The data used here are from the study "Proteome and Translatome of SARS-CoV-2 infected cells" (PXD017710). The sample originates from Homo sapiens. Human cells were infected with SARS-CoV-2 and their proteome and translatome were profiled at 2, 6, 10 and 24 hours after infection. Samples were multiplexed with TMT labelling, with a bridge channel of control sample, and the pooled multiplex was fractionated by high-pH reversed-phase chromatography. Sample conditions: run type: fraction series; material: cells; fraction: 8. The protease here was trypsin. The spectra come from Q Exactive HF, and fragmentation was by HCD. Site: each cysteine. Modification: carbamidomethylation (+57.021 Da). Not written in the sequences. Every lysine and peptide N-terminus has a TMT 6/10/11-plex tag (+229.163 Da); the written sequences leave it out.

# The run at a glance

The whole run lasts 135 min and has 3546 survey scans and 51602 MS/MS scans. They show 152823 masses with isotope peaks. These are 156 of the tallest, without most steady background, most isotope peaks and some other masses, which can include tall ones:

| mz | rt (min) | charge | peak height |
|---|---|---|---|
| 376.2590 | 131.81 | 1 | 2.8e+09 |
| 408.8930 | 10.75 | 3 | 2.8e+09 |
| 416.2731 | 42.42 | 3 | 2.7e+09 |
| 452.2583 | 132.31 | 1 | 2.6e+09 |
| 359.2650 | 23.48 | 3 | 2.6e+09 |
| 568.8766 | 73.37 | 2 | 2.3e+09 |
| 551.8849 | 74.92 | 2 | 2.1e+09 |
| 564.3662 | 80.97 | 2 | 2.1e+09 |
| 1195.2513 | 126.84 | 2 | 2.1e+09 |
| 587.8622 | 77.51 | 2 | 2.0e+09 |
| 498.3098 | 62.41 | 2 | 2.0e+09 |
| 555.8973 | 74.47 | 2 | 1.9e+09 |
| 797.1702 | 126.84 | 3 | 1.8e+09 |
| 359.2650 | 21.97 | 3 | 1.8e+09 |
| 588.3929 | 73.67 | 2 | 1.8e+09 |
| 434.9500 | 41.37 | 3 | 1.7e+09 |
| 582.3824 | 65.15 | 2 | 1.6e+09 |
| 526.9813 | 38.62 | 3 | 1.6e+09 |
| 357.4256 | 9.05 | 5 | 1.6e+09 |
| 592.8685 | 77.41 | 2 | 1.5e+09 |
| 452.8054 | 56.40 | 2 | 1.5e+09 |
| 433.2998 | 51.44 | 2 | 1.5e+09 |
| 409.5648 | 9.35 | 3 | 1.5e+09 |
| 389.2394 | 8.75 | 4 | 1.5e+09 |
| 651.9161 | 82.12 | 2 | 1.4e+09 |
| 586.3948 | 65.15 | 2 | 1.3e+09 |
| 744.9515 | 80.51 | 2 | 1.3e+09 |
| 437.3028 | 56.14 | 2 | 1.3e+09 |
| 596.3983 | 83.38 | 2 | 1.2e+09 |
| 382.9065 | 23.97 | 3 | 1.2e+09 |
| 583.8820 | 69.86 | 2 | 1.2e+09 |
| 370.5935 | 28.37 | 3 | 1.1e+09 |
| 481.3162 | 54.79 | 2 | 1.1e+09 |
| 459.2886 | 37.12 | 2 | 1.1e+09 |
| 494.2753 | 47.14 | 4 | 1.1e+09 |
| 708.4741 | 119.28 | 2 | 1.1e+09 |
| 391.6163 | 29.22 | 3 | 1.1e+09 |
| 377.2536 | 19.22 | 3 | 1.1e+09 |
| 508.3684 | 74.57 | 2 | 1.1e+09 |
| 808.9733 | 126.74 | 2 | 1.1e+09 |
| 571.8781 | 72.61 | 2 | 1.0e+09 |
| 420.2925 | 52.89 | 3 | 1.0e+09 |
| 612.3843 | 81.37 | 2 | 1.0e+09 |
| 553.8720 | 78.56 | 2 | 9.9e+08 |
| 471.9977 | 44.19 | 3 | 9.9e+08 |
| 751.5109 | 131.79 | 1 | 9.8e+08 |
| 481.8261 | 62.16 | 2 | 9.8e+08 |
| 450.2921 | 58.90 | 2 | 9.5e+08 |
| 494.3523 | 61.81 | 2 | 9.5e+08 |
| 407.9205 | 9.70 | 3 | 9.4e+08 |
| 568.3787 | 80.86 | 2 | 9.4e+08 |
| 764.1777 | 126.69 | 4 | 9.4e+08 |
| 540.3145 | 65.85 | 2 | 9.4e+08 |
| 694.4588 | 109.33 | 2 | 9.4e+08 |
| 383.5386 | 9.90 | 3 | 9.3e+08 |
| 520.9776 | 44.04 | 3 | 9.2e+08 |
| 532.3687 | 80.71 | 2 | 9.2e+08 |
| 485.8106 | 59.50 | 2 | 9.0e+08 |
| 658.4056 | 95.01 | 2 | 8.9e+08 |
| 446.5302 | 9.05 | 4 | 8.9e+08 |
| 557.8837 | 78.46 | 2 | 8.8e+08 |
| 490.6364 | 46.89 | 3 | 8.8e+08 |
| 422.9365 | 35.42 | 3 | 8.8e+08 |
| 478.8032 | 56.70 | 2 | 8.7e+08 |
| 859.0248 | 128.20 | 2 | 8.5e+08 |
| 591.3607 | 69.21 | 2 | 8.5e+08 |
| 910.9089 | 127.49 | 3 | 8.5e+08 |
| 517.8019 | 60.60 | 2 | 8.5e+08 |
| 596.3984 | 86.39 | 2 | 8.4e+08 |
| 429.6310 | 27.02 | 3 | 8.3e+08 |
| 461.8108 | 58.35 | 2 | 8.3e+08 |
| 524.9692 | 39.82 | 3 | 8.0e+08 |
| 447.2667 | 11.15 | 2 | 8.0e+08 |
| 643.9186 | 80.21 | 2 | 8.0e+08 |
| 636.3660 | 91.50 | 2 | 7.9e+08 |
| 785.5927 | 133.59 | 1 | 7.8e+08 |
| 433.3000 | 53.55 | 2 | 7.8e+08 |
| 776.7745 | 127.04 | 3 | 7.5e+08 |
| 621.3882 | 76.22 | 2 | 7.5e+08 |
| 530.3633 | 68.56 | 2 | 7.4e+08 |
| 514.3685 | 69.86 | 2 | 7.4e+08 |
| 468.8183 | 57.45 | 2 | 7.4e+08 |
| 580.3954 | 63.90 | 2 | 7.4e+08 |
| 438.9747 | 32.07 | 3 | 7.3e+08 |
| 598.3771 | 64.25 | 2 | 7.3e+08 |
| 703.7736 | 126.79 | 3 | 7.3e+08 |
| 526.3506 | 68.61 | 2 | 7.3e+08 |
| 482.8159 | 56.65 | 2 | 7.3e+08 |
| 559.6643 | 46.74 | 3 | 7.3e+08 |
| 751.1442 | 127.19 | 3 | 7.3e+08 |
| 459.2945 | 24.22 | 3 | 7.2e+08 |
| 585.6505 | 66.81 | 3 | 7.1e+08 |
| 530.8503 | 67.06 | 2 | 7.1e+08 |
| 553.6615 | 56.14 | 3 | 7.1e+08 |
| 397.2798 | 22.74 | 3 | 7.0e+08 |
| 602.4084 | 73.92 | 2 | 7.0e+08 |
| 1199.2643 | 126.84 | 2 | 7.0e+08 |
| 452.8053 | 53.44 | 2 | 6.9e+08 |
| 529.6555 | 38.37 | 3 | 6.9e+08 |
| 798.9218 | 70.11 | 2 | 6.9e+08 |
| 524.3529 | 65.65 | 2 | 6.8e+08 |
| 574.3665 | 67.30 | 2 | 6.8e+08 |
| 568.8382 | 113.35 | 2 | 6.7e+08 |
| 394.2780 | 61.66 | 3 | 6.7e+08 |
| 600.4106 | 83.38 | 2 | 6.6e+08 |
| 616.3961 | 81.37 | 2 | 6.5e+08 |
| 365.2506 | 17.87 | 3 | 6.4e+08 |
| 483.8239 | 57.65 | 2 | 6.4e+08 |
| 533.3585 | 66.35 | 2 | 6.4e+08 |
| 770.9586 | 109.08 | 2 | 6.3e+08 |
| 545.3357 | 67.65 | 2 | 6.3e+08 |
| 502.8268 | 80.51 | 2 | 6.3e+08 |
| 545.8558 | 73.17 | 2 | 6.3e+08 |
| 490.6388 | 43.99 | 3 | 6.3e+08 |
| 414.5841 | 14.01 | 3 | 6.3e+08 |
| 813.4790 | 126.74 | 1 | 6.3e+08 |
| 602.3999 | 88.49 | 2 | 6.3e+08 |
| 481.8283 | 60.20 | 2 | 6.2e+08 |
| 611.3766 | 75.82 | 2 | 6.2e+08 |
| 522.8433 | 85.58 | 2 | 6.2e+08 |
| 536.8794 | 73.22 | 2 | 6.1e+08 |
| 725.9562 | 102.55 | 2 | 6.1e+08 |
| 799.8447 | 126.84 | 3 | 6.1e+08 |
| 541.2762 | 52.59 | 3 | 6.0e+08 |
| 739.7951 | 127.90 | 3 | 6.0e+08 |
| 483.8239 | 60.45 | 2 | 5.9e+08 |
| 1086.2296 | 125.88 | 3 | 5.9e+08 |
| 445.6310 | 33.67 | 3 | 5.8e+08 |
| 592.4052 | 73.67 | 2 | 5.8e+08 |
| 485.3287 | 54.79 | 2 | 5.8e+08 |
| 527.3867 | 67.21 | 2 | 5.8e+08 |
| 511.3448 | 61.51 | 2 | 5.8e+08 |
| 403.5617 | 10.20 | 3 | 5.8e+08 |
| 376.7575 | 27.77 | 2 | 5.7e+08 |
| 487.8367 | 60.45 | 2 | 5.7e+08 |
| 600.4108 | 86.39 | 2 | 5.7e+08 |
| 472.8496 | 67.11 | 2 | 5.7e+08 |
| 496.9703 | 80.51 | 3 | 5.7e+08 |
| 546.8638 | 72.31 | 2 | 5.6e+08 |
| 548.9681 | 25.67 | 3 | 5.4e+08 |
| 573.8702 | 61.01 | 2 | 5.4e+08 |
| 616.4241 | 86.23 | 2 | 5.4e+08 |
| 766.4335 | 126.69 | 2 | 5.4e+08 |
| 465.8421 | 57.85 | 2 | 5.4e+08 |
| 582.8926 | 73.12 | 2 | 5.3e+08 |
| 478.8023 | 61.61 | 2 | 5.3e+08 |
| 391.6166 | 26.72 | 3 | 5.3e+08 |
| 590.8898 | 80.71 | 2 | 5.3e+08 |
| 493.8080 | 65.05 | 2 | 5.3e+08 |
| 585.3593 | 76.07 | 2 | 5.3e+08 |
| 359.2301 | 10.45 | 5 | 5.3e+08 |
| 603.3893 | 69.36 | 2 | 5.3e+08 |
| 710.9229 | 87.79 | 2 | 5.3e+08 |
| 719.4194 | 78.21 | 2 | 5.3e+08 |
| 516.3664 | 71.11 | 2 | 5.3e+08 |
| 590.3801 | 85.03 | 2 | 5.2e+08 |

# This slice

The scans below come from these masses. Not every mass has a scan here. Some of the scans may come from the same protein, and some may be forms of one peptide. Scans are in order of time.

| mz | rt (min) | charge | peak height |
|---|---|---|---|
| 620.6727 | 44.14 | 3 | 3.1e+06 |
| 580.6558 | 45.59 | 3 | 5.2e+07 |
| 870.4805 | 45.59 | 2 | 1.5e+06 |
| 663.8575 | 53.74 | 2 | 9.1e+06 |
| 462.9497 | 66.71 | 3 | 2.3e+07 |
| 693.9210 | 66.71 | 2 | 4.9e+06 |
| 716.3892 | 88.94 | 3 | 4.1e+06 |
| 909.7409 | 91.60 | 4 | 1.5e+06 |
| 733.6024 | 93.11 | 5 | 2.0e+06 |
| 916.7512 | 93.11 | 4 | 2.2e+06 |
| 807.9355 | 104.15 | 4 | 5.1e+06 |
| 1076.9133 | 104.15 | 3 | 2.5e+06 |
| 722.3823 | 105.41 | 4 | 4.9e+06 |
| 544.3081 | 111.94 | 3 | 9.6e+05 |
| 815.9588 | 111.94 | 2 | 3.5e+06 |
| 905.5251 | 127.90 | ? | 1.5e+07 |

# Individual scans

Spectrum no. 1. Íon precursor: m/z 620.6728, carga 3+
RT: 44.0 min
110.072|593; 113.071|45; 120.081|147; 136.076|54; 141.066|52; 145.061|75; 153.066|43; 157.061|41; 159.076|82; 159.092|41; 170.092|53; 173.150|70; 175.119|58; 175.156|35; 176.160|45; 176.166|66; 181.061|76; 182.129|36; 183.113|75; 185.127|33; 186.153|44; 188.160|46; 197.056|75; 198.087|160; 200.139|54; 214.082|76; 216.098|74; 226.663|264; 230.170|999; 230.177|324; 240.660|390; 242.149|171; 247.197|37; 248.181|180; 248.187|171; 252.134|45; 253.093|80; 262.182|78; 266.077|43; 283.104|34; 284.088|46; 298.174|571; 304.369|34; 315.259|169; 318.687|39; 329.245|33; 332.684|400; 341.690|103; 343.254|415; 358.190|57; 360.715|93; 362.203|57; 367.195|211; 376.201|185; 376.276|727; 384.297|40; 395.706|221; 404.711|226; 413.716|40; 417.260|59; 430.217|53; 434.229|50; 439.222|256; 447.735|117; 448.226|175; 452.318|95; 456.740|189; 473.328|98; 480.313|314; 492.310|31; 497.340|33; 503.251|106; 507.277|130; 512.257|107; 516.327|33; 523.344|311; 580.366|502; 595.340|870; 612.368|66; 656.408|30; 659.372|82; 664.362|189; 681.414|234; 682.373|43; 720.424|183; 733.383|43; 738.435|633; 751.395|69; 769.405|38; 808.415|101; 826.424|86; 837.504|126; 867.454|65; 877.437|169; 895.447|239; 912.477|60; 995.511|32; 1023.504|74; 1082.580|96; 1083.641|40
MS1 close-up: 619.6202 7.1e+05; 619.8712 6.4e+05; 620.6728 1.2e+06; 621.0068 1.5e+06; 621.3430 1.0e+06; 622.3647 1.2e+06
First choice: no reliable match

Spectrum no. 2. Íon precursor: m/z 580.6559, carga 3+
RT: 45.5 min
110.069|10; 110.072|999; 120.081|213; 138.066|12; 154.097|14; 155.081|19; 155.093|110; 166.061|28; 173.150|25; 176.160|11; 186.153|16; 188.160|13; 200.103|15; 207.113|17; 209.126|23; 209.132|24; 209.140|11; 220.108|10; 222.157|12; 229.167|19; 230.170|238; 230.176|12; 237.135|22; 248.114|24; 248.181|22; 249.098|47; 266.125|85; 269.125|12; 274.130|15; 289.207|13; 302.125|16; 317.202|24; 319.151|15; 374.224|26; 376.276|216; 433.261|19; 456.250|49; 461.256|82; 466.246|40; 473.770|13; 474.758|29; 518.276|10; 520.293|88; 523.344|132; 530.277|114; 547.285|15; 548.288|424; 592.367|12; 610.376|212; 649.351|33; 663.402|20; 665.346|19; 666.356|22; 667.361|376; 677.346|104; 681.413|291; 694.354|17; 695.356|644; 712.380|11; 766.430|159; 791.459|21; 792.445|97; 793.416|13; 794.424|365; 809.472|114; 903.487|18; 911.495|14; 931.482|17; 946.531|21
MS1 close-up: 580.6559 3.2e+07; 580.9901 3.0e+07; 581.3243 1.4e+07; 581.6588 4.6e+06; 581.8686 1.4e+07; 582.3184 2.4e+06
First choice: SGSSFVHQASFK
Estimated confidence: firm
Could also be: -
Interpreted peaks: [(376.276, "y1+"), (523.344, "y2+"), (610.376, "y3+"), (681.413, "y4+"), (809.472, "y5+"), (946.531, "y6+"), (473.770, "y6++"), (456.250, "y10+++"), (712.380, "y11++"), (317.202, "b1+"), (374.224, "b2+"), (461.256, "b3+"), (548.288, "b4+"), (695.356, "b5+"), (794.424, "b6+"), (931.482, "b7+"), (466.246, "b7++"), (530.277, "b8++"), (592.367, "y3-H2O+"), (663.402, "y4-H2O+"), (791.459, "y5-H2O+"), (792.445, "y5-NH3+"), (677.346, "b5-H2O+"), (289.207, "a1+"), (433.261, "a3+"), (520.293, "a4+"), (667.361, "a5+"), (766.430, "a6+"), (903.487, "a7+"), (200.103, "internal QA"), (209.140, "internal VH-CO"), (237.135, "internal VH"), (266.125, "internal HQ"), (110.072, "immonium H"), (120.081, "immonium F"), (230.170, "intact tag")]

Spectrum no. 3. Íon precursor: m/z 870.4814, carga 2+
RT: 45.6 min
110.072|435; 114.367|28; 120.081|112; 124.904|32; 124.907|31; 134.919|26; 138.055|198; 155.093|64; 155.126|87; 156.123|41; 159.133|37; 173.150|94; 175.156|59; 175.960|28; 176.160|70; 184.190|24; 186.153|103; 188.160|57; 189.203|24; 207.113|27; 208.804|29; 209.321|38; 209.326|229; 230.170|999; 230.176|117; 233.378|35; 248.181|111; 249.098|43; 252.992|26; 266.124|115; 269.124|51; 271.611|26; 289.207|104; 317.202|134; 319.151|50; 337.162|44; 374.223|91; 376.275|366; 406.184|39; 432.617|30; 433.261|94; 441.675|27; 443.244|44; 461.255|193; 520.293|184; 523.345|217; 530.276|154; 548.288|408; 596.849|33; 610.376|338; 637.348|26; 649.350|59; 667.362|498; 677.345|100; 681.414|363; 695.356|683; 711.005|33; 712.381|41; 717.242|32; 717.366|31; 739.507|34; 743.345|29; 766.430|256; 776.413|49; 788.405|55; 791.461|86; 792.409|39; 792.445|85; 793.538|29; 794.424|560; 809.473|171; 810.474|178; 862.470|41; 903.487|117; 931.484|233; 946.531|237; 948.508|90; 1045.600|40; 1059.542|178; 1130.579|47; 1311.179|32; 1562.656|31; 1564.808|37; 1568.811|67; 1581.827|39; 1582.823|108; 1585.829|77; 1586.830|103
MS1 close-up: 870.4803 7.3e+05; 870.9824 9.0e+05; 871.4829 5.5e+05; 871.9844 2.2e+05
The same neutral mass as scan 2, at another charge and at about the same time. The peaks in common include that scan's b8++, y1+, y2+, y3+, y4+, y5+, y6+ and y11++.
First choice: SGSSFVHQASFK
Estimated confidence: firm
Could also be: -
Interpreted peaks: [(376.275, "y1+"), (523.345, "y2+"), (610.376, "y3+"), (681.414, "y4+"), (809.473, "y5+"), (946.531, "y6+"), (1045.600, "y7+"), (712.381, "y11++"), (317.202, "b1+"), (374.223, "b2+"), (461.255, "b3+"), (548.288, "b4+"), (695.356, "b5+"), (794.424, "b6+"), (931.484, "b7+"), (1059.542, "b8+"), (530.276, "b8++"), (1130.579, "b9+"), (791.461, "y5-H2O+"), (792.445, "y5-NH3+"), (443.244, "b3-H2O+"), (677.345, "b5-H2O+"), (776.413, "b6-H2O+"), (289.207, "a1+"), (433.261, "a3+"), (520.293, "a4+"), (667.362, "a5+"), (766.430, "a6+"), (903.487, "a7+"), (266.124, "internal HQ"), (337.162, "internal HQA"), (110.072, "immonium H"), (120.081, "immonium F"), (230.170, "intact tag"), (810.474, "y5+ 13C")]

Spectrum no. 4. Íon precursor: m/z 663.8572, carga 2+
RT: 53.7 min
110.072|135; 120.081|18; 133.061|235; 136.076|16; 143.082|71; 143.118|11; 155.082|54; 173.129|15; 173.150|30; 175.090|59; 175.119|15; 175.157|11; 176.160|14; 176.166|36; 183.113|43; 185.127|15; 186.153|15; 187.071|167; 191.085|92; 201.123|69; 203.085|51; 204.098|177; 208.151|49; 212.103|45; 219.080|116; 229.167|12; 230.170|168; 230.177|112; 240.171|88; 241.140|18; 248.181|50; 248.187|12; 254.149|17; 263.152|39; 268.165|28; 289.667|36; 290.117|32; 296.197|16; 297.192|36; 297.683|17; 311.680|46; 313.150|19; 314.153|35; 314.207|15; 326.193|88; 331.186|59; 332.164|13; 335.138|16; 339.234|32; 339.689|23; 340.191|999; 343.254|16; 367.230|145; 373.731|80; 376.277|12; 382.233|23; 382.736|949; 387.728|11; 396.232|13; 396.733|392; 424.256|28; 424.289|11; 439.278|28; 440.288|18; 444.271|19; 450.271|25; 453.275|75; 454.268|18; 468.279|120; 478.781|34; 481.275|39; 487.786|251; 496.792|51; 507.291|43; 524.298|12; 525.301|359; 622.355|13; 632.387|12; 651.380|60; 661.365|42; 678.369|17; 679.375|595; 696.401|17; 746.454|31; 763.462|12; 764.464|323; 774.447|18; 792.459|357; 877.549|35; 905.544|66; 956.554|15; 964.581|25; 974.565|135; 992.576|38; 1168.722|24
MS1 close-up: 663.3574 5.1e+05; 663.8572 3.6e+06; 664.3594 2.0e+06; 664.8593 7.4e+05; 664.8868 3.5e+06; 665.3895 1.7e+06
First choice: HTGPGILSMAN
Estimated confidence: tentative
Could also be: HTGPGLLSMAN (tentative)
Interpreted peaks, assuming the first: [(133.061, "y1+"), (204.098, "y2+"), (335.138, "y3+"), (367.230, "b1+"), (468.279, "b2+"), (525.301, "b3+"), (622.355, "b4+"), (679.375, "b5+"), (340.191, "b5++"), (792.459, "b6+"), (396.733, "b6++"), (905.544, "b7+"), (453.275, "b7++"), (992.576, "b8+"), (496.792, "b8++"), (187.071, "y2-NH3+"), (450.271, "b2-H2O+"), (507.291, "b3-H2O+"), (661.365, "b5-H2O+"), (331.186, "b5-H2O++"), (774.447, "b6-H2O+"), (387.728, "b6-H2O++"), (444.271, "b7-H2O++"), (974.565, "b8-H2O+"), (487.786, "b8-H2O++"), (339.234, "a1+"), (440.288, "a2+"), (651.380, "a5+"), (764.464, "a6+"), (877.549, "a7+"), (964.581, "a8+"), (155.082, "internal GP"), (173.129, "internal LS-CO"), (175.090, "internal MA-CO"), (183.113, "internal LS-H2O"), (191.085, "internal SM-CO"), (201.123, "internal LS"), (203.085, "internal MA"), (212.103, "internal GPG"), (219.080, "internal SM"), (268.165, "internal PGI"), (290.117, "internal SMA"), (296.197, "internal ILS-H2O"), (313.150, "internal TGPG"), (314.153, "internal LSM-H2O"), (314.207, "internal ILS"), (332.164, "internal LSM"), (110.072, "immonium H"), (230.170, "intact tag")]

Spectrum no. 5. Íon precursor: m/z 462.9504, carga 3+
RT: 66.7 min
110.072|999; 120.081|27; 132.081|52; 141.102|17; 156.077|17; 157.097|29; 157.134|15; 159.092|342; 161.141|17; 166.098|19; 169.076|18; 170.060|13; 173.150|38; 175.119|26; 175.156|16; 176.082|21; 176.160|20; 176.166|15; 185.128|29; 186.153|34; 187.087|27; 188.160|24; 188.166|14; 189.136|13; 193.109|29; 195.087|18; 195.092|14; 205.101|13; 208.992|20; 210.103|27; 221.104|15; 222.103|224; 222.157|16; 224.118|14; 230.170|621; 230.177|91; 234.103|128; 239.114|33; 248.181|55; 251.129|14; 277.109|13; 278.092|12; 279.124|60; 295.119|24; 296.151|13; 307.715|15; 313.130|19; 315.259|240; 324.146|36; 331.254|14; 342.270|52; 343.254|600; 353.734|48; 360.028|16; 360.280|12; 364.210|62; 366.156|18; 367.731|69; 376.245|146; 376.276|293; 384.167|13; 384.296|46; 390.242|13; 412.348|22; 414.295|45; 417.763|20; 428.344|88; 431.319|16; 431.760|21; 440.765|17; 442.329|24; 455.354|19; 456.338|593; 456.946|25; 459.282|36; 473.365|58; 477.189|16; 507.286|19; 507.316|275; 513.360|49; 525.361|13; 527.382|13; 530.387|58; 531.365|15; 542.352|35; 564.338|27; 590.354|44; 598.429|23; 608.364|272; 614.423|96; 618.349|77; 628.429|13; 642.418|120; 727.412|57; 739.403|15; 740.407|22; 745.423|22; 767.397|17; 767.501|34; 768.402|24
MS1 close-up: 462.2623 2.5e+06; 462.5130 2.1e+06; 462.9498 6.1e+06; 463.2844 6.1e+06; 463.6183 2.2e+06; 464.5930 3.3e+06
First choice: ILWHTMK
Estimated confidence: firm
Could also be: -
Interpreted peaks: [(376.276, "y1+"), (507.316, "y2+"), (608.364, "y3+"), (745.423, "y4+"), (343.254, "b1+"), (456.338, "b2+"), (642.418, "b3+"), (390.242, "b4++"), (440.765, "b5++"), (590.354, "y3-H2O+"), (727.412, "y4-H2O+"), (364.210, "y4-H2O++"), (431.760, "b5-H2O++"), (315.259, "a1+"), (428.344, "a2+"), (614.423, "a3+"), (456.946, "prec-H2O+++"), (221.104, "internal HT-H2O"), (239.114, "internal HT"), (296.151, "internal WH-CO"), (324.146, "internal WH"), (110.072, "immonium H"), (159.092, "immonium W"), (230.170, "intact tag")]

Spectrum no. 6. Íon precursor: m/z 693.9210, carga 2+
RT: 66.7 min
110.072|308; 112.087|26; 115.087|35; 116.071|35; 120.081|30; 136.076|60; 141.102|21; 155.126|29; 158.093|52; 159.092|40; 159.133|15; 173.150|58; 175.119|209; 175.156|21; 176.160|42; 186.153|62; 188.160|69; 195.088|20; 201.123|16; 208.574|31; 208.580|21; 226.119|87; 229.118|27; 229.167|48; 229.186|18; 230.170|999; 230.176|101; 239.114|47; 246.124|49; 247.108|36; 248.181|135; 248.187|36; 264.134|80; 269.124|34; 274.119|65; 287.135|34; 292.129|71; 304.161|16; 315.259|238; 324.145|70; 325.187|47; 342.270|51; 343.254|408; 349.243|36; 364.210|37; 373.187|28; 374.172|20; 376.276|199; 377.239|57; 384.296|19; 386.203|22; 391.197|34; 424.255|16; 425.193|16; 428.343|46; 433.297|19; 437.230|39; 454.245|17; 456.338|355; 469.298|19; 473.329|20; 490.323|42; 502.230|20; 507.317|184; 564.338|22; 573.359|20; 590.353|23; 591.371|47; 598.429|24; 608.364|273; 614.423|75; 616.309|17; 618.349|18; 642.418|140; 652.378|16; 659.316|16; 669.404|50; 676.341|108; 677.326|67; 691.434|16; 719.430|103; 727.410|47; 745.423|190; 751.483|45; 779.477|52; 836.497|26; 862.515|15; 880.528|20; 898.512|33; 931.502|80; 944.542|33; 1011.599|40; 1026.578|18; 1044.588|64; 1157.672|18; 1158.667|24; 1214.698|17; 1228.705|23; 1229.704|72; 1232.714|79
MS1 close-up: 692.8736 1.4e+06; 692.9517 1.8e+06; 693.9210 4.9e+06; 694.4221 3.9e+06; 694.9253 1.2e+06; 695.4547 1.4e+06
Same neutral mass as scan 5, at another charge and at about the same time. Recurring here: that scan's b1+, b2+, b3+, y1+, y2+, y3+ and y4+.
First choice: ILWHTMK
Estimated confidence: firm
Could also be: -
Interpreted peaks: [(376.276, "y1+"), (507.317, "y2+"), (608.364, "y3+"), (745.423, "y4+"), (931.502, "y5+"), (1044.588, "y6+"), (343.254, "b1+"), (456.338, "b2+"), (642.418, "b3+"), (779.477, "b4+"), (880.528, "b5+"), (590.353, "y3-H2O+"), (727.410, "y4-H2O+"), (364.210, "y4-H2O++"), (1026.578, "y6-H2O+"), (862.515, "b5-H2O+"), (315.259, "a1+"), (428.343, "a2+"), (614.423, "a3+"), (751.483, "a4+"), (425.193, "internal WHT"), (437.230, "internal LWH"), (110.072, "immonium H"), (159.092, "immonium W"), (230.170, "intact tag")]

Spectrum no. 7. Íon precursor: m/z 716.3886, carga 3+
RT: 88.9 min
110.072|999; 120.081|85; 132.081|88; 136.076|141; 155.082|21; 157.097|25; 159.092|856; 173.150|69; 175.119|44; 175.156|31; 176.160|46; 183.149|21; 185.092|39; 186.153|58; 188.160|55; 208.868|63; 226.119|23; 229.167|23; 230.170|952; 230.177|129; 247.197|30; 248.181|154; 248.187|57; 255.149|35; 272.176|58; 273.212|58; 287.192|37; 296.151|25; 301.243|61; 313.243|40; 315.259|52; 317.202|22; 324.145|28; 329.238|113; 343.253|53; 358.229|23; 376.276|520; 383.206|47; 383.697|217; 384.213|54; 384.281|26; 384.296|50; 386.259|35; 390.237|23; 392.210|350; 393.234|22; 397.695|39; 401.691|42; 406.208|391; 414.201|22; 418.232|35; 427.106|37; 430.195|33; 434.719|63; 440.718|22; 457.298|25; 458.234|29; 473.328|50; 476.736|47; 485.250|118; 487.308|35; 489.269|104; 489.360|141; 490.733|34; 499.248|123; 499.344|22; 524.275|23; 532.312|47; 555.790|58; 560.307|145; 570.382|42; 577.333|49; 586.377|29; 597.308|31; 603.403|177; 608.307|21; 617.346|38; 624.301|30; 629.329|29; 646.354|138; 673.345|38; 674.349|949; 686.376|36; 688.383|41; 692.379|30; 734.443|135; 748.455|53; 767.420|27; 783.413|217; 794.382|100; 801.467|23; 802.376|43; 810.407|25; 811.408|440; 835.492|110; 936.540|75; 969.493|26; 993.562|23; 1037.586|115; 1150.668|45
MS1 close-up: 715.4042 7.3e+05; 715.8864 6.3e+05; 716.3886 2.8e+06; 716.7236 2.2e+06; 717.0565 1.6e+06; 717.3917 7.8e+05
First choice: VCANHWITTTMNLK
Estimated confidence: firm
Could also be: -
Interpreted peaks: [(376.276, "y1+"), (489.360, "y2+"), (603.403, "y3+"), (734.443, "y4+"), (835.492, "y5+"), (936.540, "y6+"), (1037.586, "y7+"), (1150.668, "y8+"), (329.238, "b1+"), (489.269, "b2+"), (560.307, "b3+"), (674.349, "b4+"), (811.408, "b5+"), (406.208, "b5++"), (499.248, "b6++"), (555.790, "b7++"), (586.377, "y3-NH3+"), (794.382, "b5-NH3+"), (397.695, "b5-NH3++"), (490.733, "b6-NH3++"), (597.308, "b8-H2O++"), (301.243, "a1+"), (532.312, "a3+"), (646.354, "a4+"), (783.413, "a5+"), (296.151, "internal HW-CO"), (324.145, "internal HW"), (110.072, "immonium H"), (159.092, "immonium W"), (230.170, "intact tag")]

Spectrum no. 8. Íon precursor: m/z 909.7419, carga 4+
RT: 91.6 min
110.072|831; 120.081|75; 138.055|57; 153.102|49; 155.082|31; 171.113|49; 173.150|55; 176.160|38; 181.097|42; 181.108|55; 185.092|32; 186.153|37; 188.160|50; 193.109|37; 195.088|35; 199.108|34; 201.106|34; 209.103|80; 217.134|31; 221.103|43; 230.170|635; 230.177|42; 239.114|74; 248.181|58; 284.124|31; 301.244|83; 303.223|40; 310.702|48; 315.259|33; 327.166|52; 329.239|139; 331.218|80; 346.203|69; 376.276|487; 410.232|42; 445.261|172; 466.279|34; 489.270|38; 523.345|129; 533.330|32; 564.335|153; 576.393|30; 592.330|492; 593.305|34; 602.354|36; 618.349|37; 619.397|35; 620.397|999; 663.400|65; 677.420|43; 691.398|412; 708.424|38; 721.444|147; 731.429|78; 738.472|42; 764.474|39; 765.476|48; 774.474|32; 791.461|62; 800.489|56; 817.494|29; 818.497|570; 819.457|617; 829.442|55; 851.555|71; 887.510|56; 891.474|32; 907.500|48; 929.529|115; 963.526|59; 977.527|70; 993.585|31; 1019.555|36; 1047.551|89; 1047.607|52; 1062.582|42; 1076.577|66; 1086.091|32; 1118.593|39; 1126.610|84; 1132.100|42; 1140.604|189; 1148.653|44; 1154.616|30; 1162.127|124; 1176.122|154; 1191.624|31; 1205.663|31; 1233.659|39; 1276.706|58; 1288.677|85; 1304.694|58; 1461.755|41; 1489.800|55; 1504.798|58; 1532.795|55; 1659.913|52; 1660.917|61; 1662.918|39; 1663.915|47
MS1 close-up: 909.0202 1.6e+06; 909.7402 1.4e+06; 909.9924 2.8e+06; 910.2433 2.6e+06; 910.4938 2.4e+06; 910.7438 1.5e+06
First choice: TNFVQPMPGEGLRPSLPTQAHTTQPTPFK
Estimated confidence: firm
Could also be: -
Interpreted peaks: [(376.276, "y1+"), (523.345, "y2+"), (620.397, "y3+"), (310.702, "y3++"), (721.444, "y4+"), (818.497, "y5+"), (1047.607, "y7+"), (1148.653, "y8+"), (331.218, "b1+"), (445.261, "b2+"), (592.330, "b3+"), (691.398, "b4+"), (819.457, "b5+"), (1047.551, "b7+"), (977.527, "b16++"), (1076.577, "b18++"), (1140.604, "b19++"), (1176.122, "b20++"), (800.489, "y5-H2O+"), (929.529, "y6-NH3+"), (1132.100, "b19-NH3++"), (303.223, "a1+"), (564.335, "a3+"), (663.400, "a4+"), (791.461, "a5+"), (1019.555, "a7+"), (155.082, "internal PG"), (171.113, "internal GL"), (181.097, "internal PT-H2O"), (181.108, "internal AH-CO"), (185.092, "internal PS"), (199.108, "internal PT"), (209.103, "internal AH"), (221.103, "internal HT-H2O"), (239.114, "internal HT"), (284.124, "internal PGE"), (327.166, "internal PTQ"), (110.072, "immonium H"), (120.081, "immonium F"), (230.170, "intact tag")]

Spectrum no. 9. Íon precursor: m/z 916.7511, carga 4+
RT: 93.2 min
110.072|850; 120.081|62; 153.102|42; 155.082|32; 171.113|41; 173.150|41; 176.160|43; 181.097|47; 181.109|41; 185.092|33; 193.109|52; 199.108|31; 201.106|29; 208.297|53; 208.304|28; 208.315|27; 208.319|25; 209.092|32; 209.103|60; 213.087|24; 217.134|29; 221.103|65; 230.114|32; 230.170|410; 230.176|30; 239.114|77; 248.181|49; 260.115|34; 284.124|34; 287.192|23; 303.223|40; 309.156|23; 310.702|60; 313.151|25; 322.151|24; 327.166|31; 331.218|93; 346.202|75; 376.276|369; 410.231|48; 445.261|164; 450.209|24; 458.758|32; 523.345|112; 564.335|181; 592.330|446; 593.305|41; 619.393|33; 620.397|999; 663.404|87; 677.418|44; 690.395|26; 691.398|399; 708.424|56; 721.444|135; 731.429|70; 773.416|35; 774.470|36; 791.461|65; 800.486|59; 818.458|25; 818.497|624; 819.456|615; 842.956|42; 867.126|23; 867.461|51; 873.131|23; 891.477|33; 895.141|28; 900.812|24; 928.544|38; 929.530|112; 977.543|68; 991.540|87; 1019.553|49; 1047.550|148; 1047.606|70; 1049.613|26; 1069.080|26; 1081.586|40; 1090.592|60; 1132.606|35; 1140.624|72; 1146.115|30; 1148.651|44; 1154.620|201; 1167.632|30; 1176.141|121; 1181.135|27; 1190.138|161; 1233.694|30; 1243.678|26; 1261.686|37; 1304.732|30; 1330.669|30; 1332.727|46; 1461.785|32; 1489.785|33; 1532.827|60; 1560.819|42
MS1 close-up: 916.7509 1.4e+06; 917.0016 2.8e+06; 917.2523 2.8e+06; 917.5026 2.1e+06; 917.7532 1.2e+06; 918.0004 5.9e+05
Against scan 8, the neutral mass is about 28.04 Da heavier. Shared peaks include scan 8's y1+, y2+, y3+, y3++, y4+, y5+, y7+ and y8+. Shifted by that mass, divided by the ion's charge: scan 8's b16++ to 991.540, b18++ to 1090.592, b19++ to 1154.620, b20++ to 1190.138.
First choice: TNFVQPMPGEGLR[+28.0313]PSLPTQAHTTQPTPFK
Estimated confidence: good
Could also be: -
Interpreted peaks: [(376.276, "y1+"), (523.345, "y2+"), (620.397, "y3+"), (310.702, "y3++"), (721.444, "y4+"), (818.497, "y5+"), (1047.606, "y7+"), (1148.651, "y8+"), (331.218, "b1+"), (445.261, "b2+"), (592.330, "b3+"), (691.398, "b4+"), (819.456, "b5+"), (1047.550, "b7+"), (1330.669, "b10+"), (842.956, "b13++"), (891.477, "b14++"), (991.540, "b16++"), (1090.592, "b18++"), (1154.620, "b19++"), (1190.138, "b20++"), (873.131, "b22+++"), (800.486, "y5-H2O+"), (928.544, "y6-H2O+"), (929.530, "y6-NH3+"), (1081.586, "b18-H2O++"), (1146.115, "b19-NH3++"), (1181.135, "b20-H2O++"), (303.223, "a1+"), (564.335, "a3+"), (663.404, "a4+"), (791.461, "a5+"), (1019.553, "a7+"), (155.082, "internal PG"), (171.113, "internal GL"), (181.097, "internal PT-H2O"), (181.109, "internal AH-CO"), (185.092, "internal PS"), (199.108, "internal PT"), (209.103, "internal AH"), (221.103, "internal HT-H2O"), (230.114, "internal TQ"), (239.114, "internal HT"), (284.124, "internal PGE"), (309.156, "internal PTQ-H2O"), (327.166, "internal PTQ"), (110.072, "immonium H"), (120.081, "immonium F"), (230.170, "intact tag")]

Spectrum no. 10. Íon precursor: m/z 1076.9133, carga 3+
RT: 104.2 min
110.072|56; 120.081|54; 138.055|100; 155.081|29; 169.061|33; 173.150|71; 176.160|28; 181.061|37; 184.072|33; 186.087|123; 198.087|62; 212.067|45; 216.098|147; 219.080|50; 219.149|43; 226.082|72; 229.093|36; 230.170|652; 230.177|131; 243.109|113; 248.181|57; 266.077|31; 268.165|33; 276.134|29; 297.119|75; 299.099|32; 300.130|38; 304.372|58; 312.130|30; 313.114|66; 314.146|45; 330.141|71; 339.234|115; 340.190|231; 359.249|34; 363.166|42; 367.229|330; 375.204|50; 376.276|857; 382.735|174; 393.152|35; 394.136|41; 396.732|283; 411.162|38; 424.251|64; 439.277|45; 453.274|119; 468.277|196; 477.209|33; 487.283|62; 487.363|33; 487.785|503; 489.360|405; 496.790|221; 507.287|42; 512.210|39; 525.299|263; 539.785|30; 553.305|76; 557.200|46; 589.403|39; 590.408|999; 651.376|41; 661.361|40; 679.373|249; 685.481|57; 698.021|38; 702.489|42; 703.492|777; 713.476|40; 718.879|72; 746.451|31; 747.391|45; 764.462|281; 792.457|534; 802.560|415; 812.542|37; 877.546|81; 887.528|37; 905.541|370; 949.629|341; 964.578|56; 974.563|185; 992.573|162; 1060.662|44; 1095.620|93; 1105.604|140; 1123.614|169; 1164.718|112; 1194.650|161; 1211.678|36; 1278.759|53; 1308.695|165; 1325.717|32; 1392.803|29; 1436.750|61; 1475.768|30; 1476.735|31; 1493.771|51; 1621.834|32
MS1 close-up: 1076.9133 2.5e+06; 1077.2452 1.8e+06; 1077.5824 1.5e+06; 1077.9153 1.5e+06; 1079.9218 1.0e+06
First choice: HTGPGLLSMANQGQNTNNSQFVITLK
Estimated confidence: firm
Could also be: -
Interpreted peaks: [(376.276, "y1+"), (489.360, "y2+"), (590.408, "y3+"), (703.492, "y4+"), (802.560, "y5+"), (949.629, "y6+"), (1164.718, "y8+"), (1278.759, "y9+"), (1392.803, "y10+"), (367.229, "b1+"), (468.277, "b2+"), (525.299, "b3+"), (679.373, "b5+"), (340.190, "b5++"), (792.457, "b6+"), (396.732, "b6++"), (905.541, "b7+"), (453.274, "b7++"), (992.573, "b8+"), (496.790, "b8++"), (1123.614, "b9+"), (1194.650, "b10+"), (1308.695, "b11+"), (1436.750, "b12+"), (718.879, "b12++"), (1493.771, "b13+"), (747.391, "b13++"), (1621.834, "b14+"), (359.249, "y1-NH3+"), (685.481, "y4-H2O+"), (1060.662, "y7-NH3+"), (507.287, "b3-H2O+"), (661.361, "b5-H2O+"), (887.528, "b7-H2O+"), (974.563, "b8-H2O+"), (487.785, "b8-H2O++"), (1105.604, "b9-H2O+"), (553.305, "b9-H2O++"), (1475.768, "b13-H2O+"), (1476.735, "b13-NH3+"), (339.234, "a1+"), (651.376, "a5+"), (764.462, "a6+"), (877.546, "a7+"), (964.578, "a8+"), (1095.620, "a9+"), (155.081, "internal GP"), (186.087, "internal AN"), (198.087, "internal NT-H2O"), (216.098, "internal NT"), (219.080, "internal SM"), (229.093, "internal NN"), (243.109, "internal NQ"), (268.165, "internal PGL"), (276.134, "internal QF"), (300.130, "internal NQG"), (312.130, "internal NTN-H2O"), (314.146, "internal ANQ"), (330.141, "internal NTN"), (363.166, "internal SQF"), (375.204, "internal QFV"), (477.209, "internal NSQF"), (110.072, "immonium H"), (120.081, "immonium F"), (230.170, "intact tag")]

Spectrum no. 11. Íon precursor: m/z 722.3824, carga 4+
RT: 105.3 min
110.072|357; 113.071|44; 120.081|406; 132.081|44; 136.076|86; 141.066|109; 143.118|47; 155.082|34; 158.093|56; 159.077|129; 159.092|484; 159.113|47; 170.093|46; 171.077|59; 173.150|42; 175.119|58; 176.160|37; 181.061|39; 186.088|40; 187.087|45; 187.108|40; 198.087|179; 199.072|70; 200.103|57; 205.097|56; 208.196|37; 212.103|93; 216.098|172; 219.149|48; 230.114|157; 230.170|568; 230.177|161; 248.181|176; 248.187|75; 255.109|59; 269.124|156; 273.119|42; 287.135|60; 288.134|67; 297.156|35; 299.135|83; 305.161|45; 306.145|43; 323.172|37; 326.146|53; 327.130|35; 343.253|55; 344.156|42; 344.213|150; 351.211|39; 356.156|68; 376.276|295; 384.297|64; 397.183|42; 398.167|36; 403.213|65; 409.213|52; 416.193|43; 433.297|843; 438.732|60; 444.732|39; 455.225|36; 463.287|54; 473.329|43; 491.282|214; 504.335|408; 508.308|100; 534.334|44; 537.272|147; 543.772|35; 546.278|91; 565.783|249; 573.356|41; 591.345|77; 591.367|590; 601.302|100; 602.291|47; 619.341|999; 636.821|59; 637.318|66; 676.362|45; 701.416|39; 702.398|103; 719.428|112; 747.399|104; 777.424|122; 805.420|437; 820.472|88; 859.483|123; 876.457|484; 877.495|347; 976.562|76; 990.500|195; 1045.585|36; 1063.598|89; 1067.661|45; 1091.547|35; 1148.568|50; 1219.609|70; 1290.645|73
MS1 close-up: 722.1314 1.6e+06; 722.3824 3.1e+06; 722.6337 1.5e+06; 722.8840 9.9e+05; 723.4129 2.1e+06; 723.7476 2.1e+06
First choice: NFQWANTGAAVFGTQSVGTQSAGK at M+1
Estimated confidence: firm
Could also be: -
Interpreted peaks: [(376.276, "y1+"), (433.297, "y2+"), (504.335, "y3+"), (591.367, "y4+"), (719.428, "y5+"), (820.472, "y6+"), (877.495, "y7+"), (976.562, "y8+"), (1063.598, "y9+"), (344.213, "b1+"), (491.282, "b2+"), (619.341, "b3+"), (805.420, "b4+"), (876.457, "b5+"), (990.500, "b6+"), (1091.547, "b7+"), (1148.568, "b8+"), (1219.609, "b9+"), (1290.645, "b10+"), (573.356, "y4-H2O+"), (701.416, "y5-H2O+"), (702.398, "y5-NH3+"), (351.211, "y5-H2O++"), (859.483, "y7-H2O+"), (1045.585, "y9-H2O+"), (463.287, "a2+"), (591.345, "a3+"), (777.424, "a4+"), (141.066, "internal TG-H2O"), (158.093, "internal AN-CO"), (159.077, "internal TG"), (159.113, "internal SV-CO"), (186.088, "internal AN"), (187.108, "internal SV"), (198.087, "internal NT-H2O"), (200.103, "internal GAA"), (205.097, "internal FG"), (212.103, "internal TQ-H2O"), (216.098, "internal NT"), (230.114, "internal TQ"), (255.109, "internal NTG-H2O"), (269.124, "internal ANT-H2O"), (273.119, "internal NTG"), (287.135, "internal ANT"), (288.134, "internal FGT-H2O"), (306.145, "internal FGT"), (344.156, "internal ANTG"), (120.081, "immonium F"), (159.092, "immonium W"), (230.170, "intact tag")]

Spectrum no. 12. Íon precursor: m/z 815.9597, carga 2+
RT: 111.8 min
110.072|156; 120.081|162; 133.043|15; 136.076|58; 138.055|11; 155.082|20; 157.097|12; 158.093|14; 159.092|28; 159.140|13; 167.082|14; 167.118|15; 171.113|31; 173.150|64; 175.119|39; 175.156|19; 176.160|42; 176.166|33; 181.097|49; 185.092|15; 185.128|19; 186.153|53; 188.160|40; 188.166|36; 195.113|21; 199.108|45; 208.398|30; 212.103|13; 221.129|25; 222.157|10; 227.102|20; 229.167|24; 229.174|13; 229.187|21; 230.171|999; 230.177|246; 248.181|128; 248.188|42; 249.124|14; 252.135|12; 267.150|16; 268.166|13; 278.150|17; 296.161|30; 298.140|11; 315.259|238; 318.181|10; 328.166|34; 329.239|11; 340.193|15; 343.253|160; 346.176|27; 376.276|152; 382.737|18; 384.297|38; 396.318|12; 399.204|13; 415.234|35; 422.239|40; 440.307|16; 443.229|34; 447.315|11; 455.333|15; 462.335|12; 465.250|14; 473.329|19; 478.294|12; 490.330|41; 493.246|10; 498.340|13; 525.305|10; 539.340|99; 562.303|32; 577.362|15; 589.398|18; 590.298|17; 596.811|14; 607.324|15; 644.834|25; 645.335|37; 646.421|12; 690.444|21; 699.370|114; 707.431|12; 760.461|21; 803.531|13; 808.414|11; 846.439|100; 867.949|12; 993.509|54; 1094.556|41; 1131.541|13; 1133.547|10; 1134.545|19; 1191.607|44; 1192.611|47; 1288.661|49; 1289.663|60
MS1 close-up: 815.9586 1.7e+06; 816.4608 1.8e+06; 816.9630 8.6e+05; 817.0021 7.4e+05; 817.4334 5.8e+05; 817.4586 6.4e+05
First choice: LPPTFFCYK
Estimated confidence: firm
Could also be: -
Interpreted peaks: [(376.276, "y1+"), (539.340, "y2+"), (699.370, "y3+"), (846.439, "y4+"), (993.509, "y5+"), (1094.556, "y6+"), (1191.607, "y7+"), (1288.661, "y8+"), (644.834, "y8++"), (343.253, "b1+"), (440.307, "b2+"), (315.259, "a1+"), (278.150, "internal PPT-H2O"), (296.161, "internal PPT"), (328.166, "internal PTF-H2O"), (346.176, "internal PTF"), (443.229, "internal PPTF"), (493.246, "internal PTFF"), (590.298, "internal PPTFF"), (120.081, "immonium F"), (133.043, "immonium C(cam)"), (136.076, "immonium Y"), (230.171, "intact tag"), (645.335, "y8++ 13C"), (1192.611, "y7+ 13C"), (1289.663, "y8+ 13C")]

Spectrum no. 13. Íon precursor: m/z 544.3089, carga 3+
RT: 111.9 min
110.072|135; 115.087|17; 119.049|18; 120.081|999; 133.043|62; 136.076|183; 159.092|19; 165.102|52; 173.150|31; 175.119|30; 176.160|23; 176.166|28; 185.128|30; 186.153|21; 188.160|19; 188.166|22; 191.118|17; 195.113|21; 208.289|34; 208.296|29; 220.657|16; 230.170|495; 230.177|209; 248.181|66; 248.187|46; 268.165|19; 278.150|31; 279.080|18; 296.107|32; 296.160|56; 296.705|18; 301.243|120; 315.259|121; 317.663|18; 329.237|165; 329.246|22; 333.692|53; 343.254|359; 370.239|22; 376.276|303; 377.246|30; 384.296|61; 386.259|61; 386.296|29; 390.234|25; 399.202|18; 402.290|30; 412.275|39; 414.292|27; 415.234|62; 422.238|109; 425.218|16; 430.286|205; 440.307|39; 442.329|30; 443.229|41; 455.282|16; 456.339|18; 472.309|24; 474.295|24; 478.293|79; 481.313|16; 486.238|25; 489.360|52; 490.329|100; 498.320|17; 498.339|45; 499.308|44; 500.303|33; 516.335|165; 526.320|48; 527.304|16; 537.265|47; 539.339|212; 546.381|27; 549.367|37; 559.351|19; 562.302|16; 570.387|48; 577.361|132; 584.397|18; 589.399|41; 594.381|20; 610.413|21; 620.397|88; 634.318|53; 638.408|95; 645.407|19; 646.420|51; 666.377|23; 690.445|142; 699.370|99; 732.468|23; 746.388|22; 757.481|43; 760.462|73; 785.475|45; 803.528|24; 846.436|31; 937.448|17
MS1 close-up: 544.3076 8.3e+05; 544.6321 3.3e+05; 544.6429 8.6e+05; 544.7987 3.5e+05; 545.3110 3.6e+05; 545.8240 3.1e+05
The same neutral mass as scan 12, in a different charge state and at about the same time. The peaks in common include that scan's b1+, b2+, y1+, y2+, y3+ and y4+.
First choice: LPPTFFCYK
Estimated confidence: firm
Could also be: -
Interpreted peaks: [(376.276, "y1+"), (539.339, "y2+"), (699.370, "y3+"), (846.436, "y4+"), (343.254, "b1+"), (440.307, "b2+"), (638.408, "b4+"), (785.475, "b5+"), (620.397, "b4-H2O+"), (315.259, "a1+"), (610.413, "a4+"), (757.481, "a5+"), (278.150, "internal PPT-H2O"), (296.160, "internal PPT"), (443.229, "internal PPTF"), (120.081, "immonium F"), (133.043, "immonium C(cam)"), (136.076, "immonium Y"), (230.170, "intact tag")]

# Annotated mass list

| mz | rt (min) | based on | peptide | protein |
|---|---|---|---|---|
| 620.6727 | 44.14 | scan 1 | unknown | - |
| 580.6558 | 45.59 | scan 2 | SGSSFVHQASFK | RANBP2 |
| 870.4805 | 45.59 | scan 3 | SGSSFVHQASFK | RANBP2 |
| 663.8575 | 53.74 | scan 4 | HTGPGILSMAN (I or L uncertain) | RANBP2 (or a close relative) |
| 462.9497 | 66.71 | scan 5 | ILWHTMK | RANBP2 |
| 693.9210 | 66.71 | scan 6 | ILWHTMK | RANBP2 |
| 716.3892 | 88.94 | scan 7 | VCANHWITTTMNLK | RANBP2 (or a close relative) |
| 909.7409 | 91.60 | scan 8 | TNFVQPMPGEGLRPSLPTQAHTTQPTPFK | RANBP2 |
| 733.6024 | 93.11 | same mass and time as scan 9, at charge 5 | TNFVQPMPGEGLR[+28.0313]PSLPTQAHTTQPTPFK | RANBP2 |
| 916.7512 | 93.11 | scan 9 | TNFVQPMPGEGLR[+28.0313]PSLPTQAHTTQPTPFK | RANBP2 |
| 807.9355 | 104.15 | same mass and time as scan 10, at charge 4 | HTGPGLLSMANQGQNTNNSQFVITLK | RANBP2 |
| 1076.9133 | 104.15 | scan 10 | HTGPGLLSMANQGQNTNNSQFVITLK | RANBP2 |
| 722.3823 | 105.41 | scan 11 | NFQWANTGAAVFGTQSVGTQSAGK at M+1 | RANBP2 |
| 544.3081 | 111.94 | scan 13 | LPPTFFCYK | RANBP2 |
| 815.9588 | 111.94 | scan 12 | LPPTFFCYK | RANBP2 |
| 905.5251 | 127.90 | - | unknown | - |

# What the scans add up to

- Scans 2, 3, 4, 5, 6, 7, 8, 9, 10, 11, 12 and 13: 8 peptides of E3 SUMO-protein ligase RanBP2 (RANBP2, P49792). These scans cover residues 1004-1032, 1447-1458, 2083-2096, 2653-2661, 2869-2892, 2960-2966 and 3152-3177 of its 3224 residues. 2 of the peptides could also come from a close relative.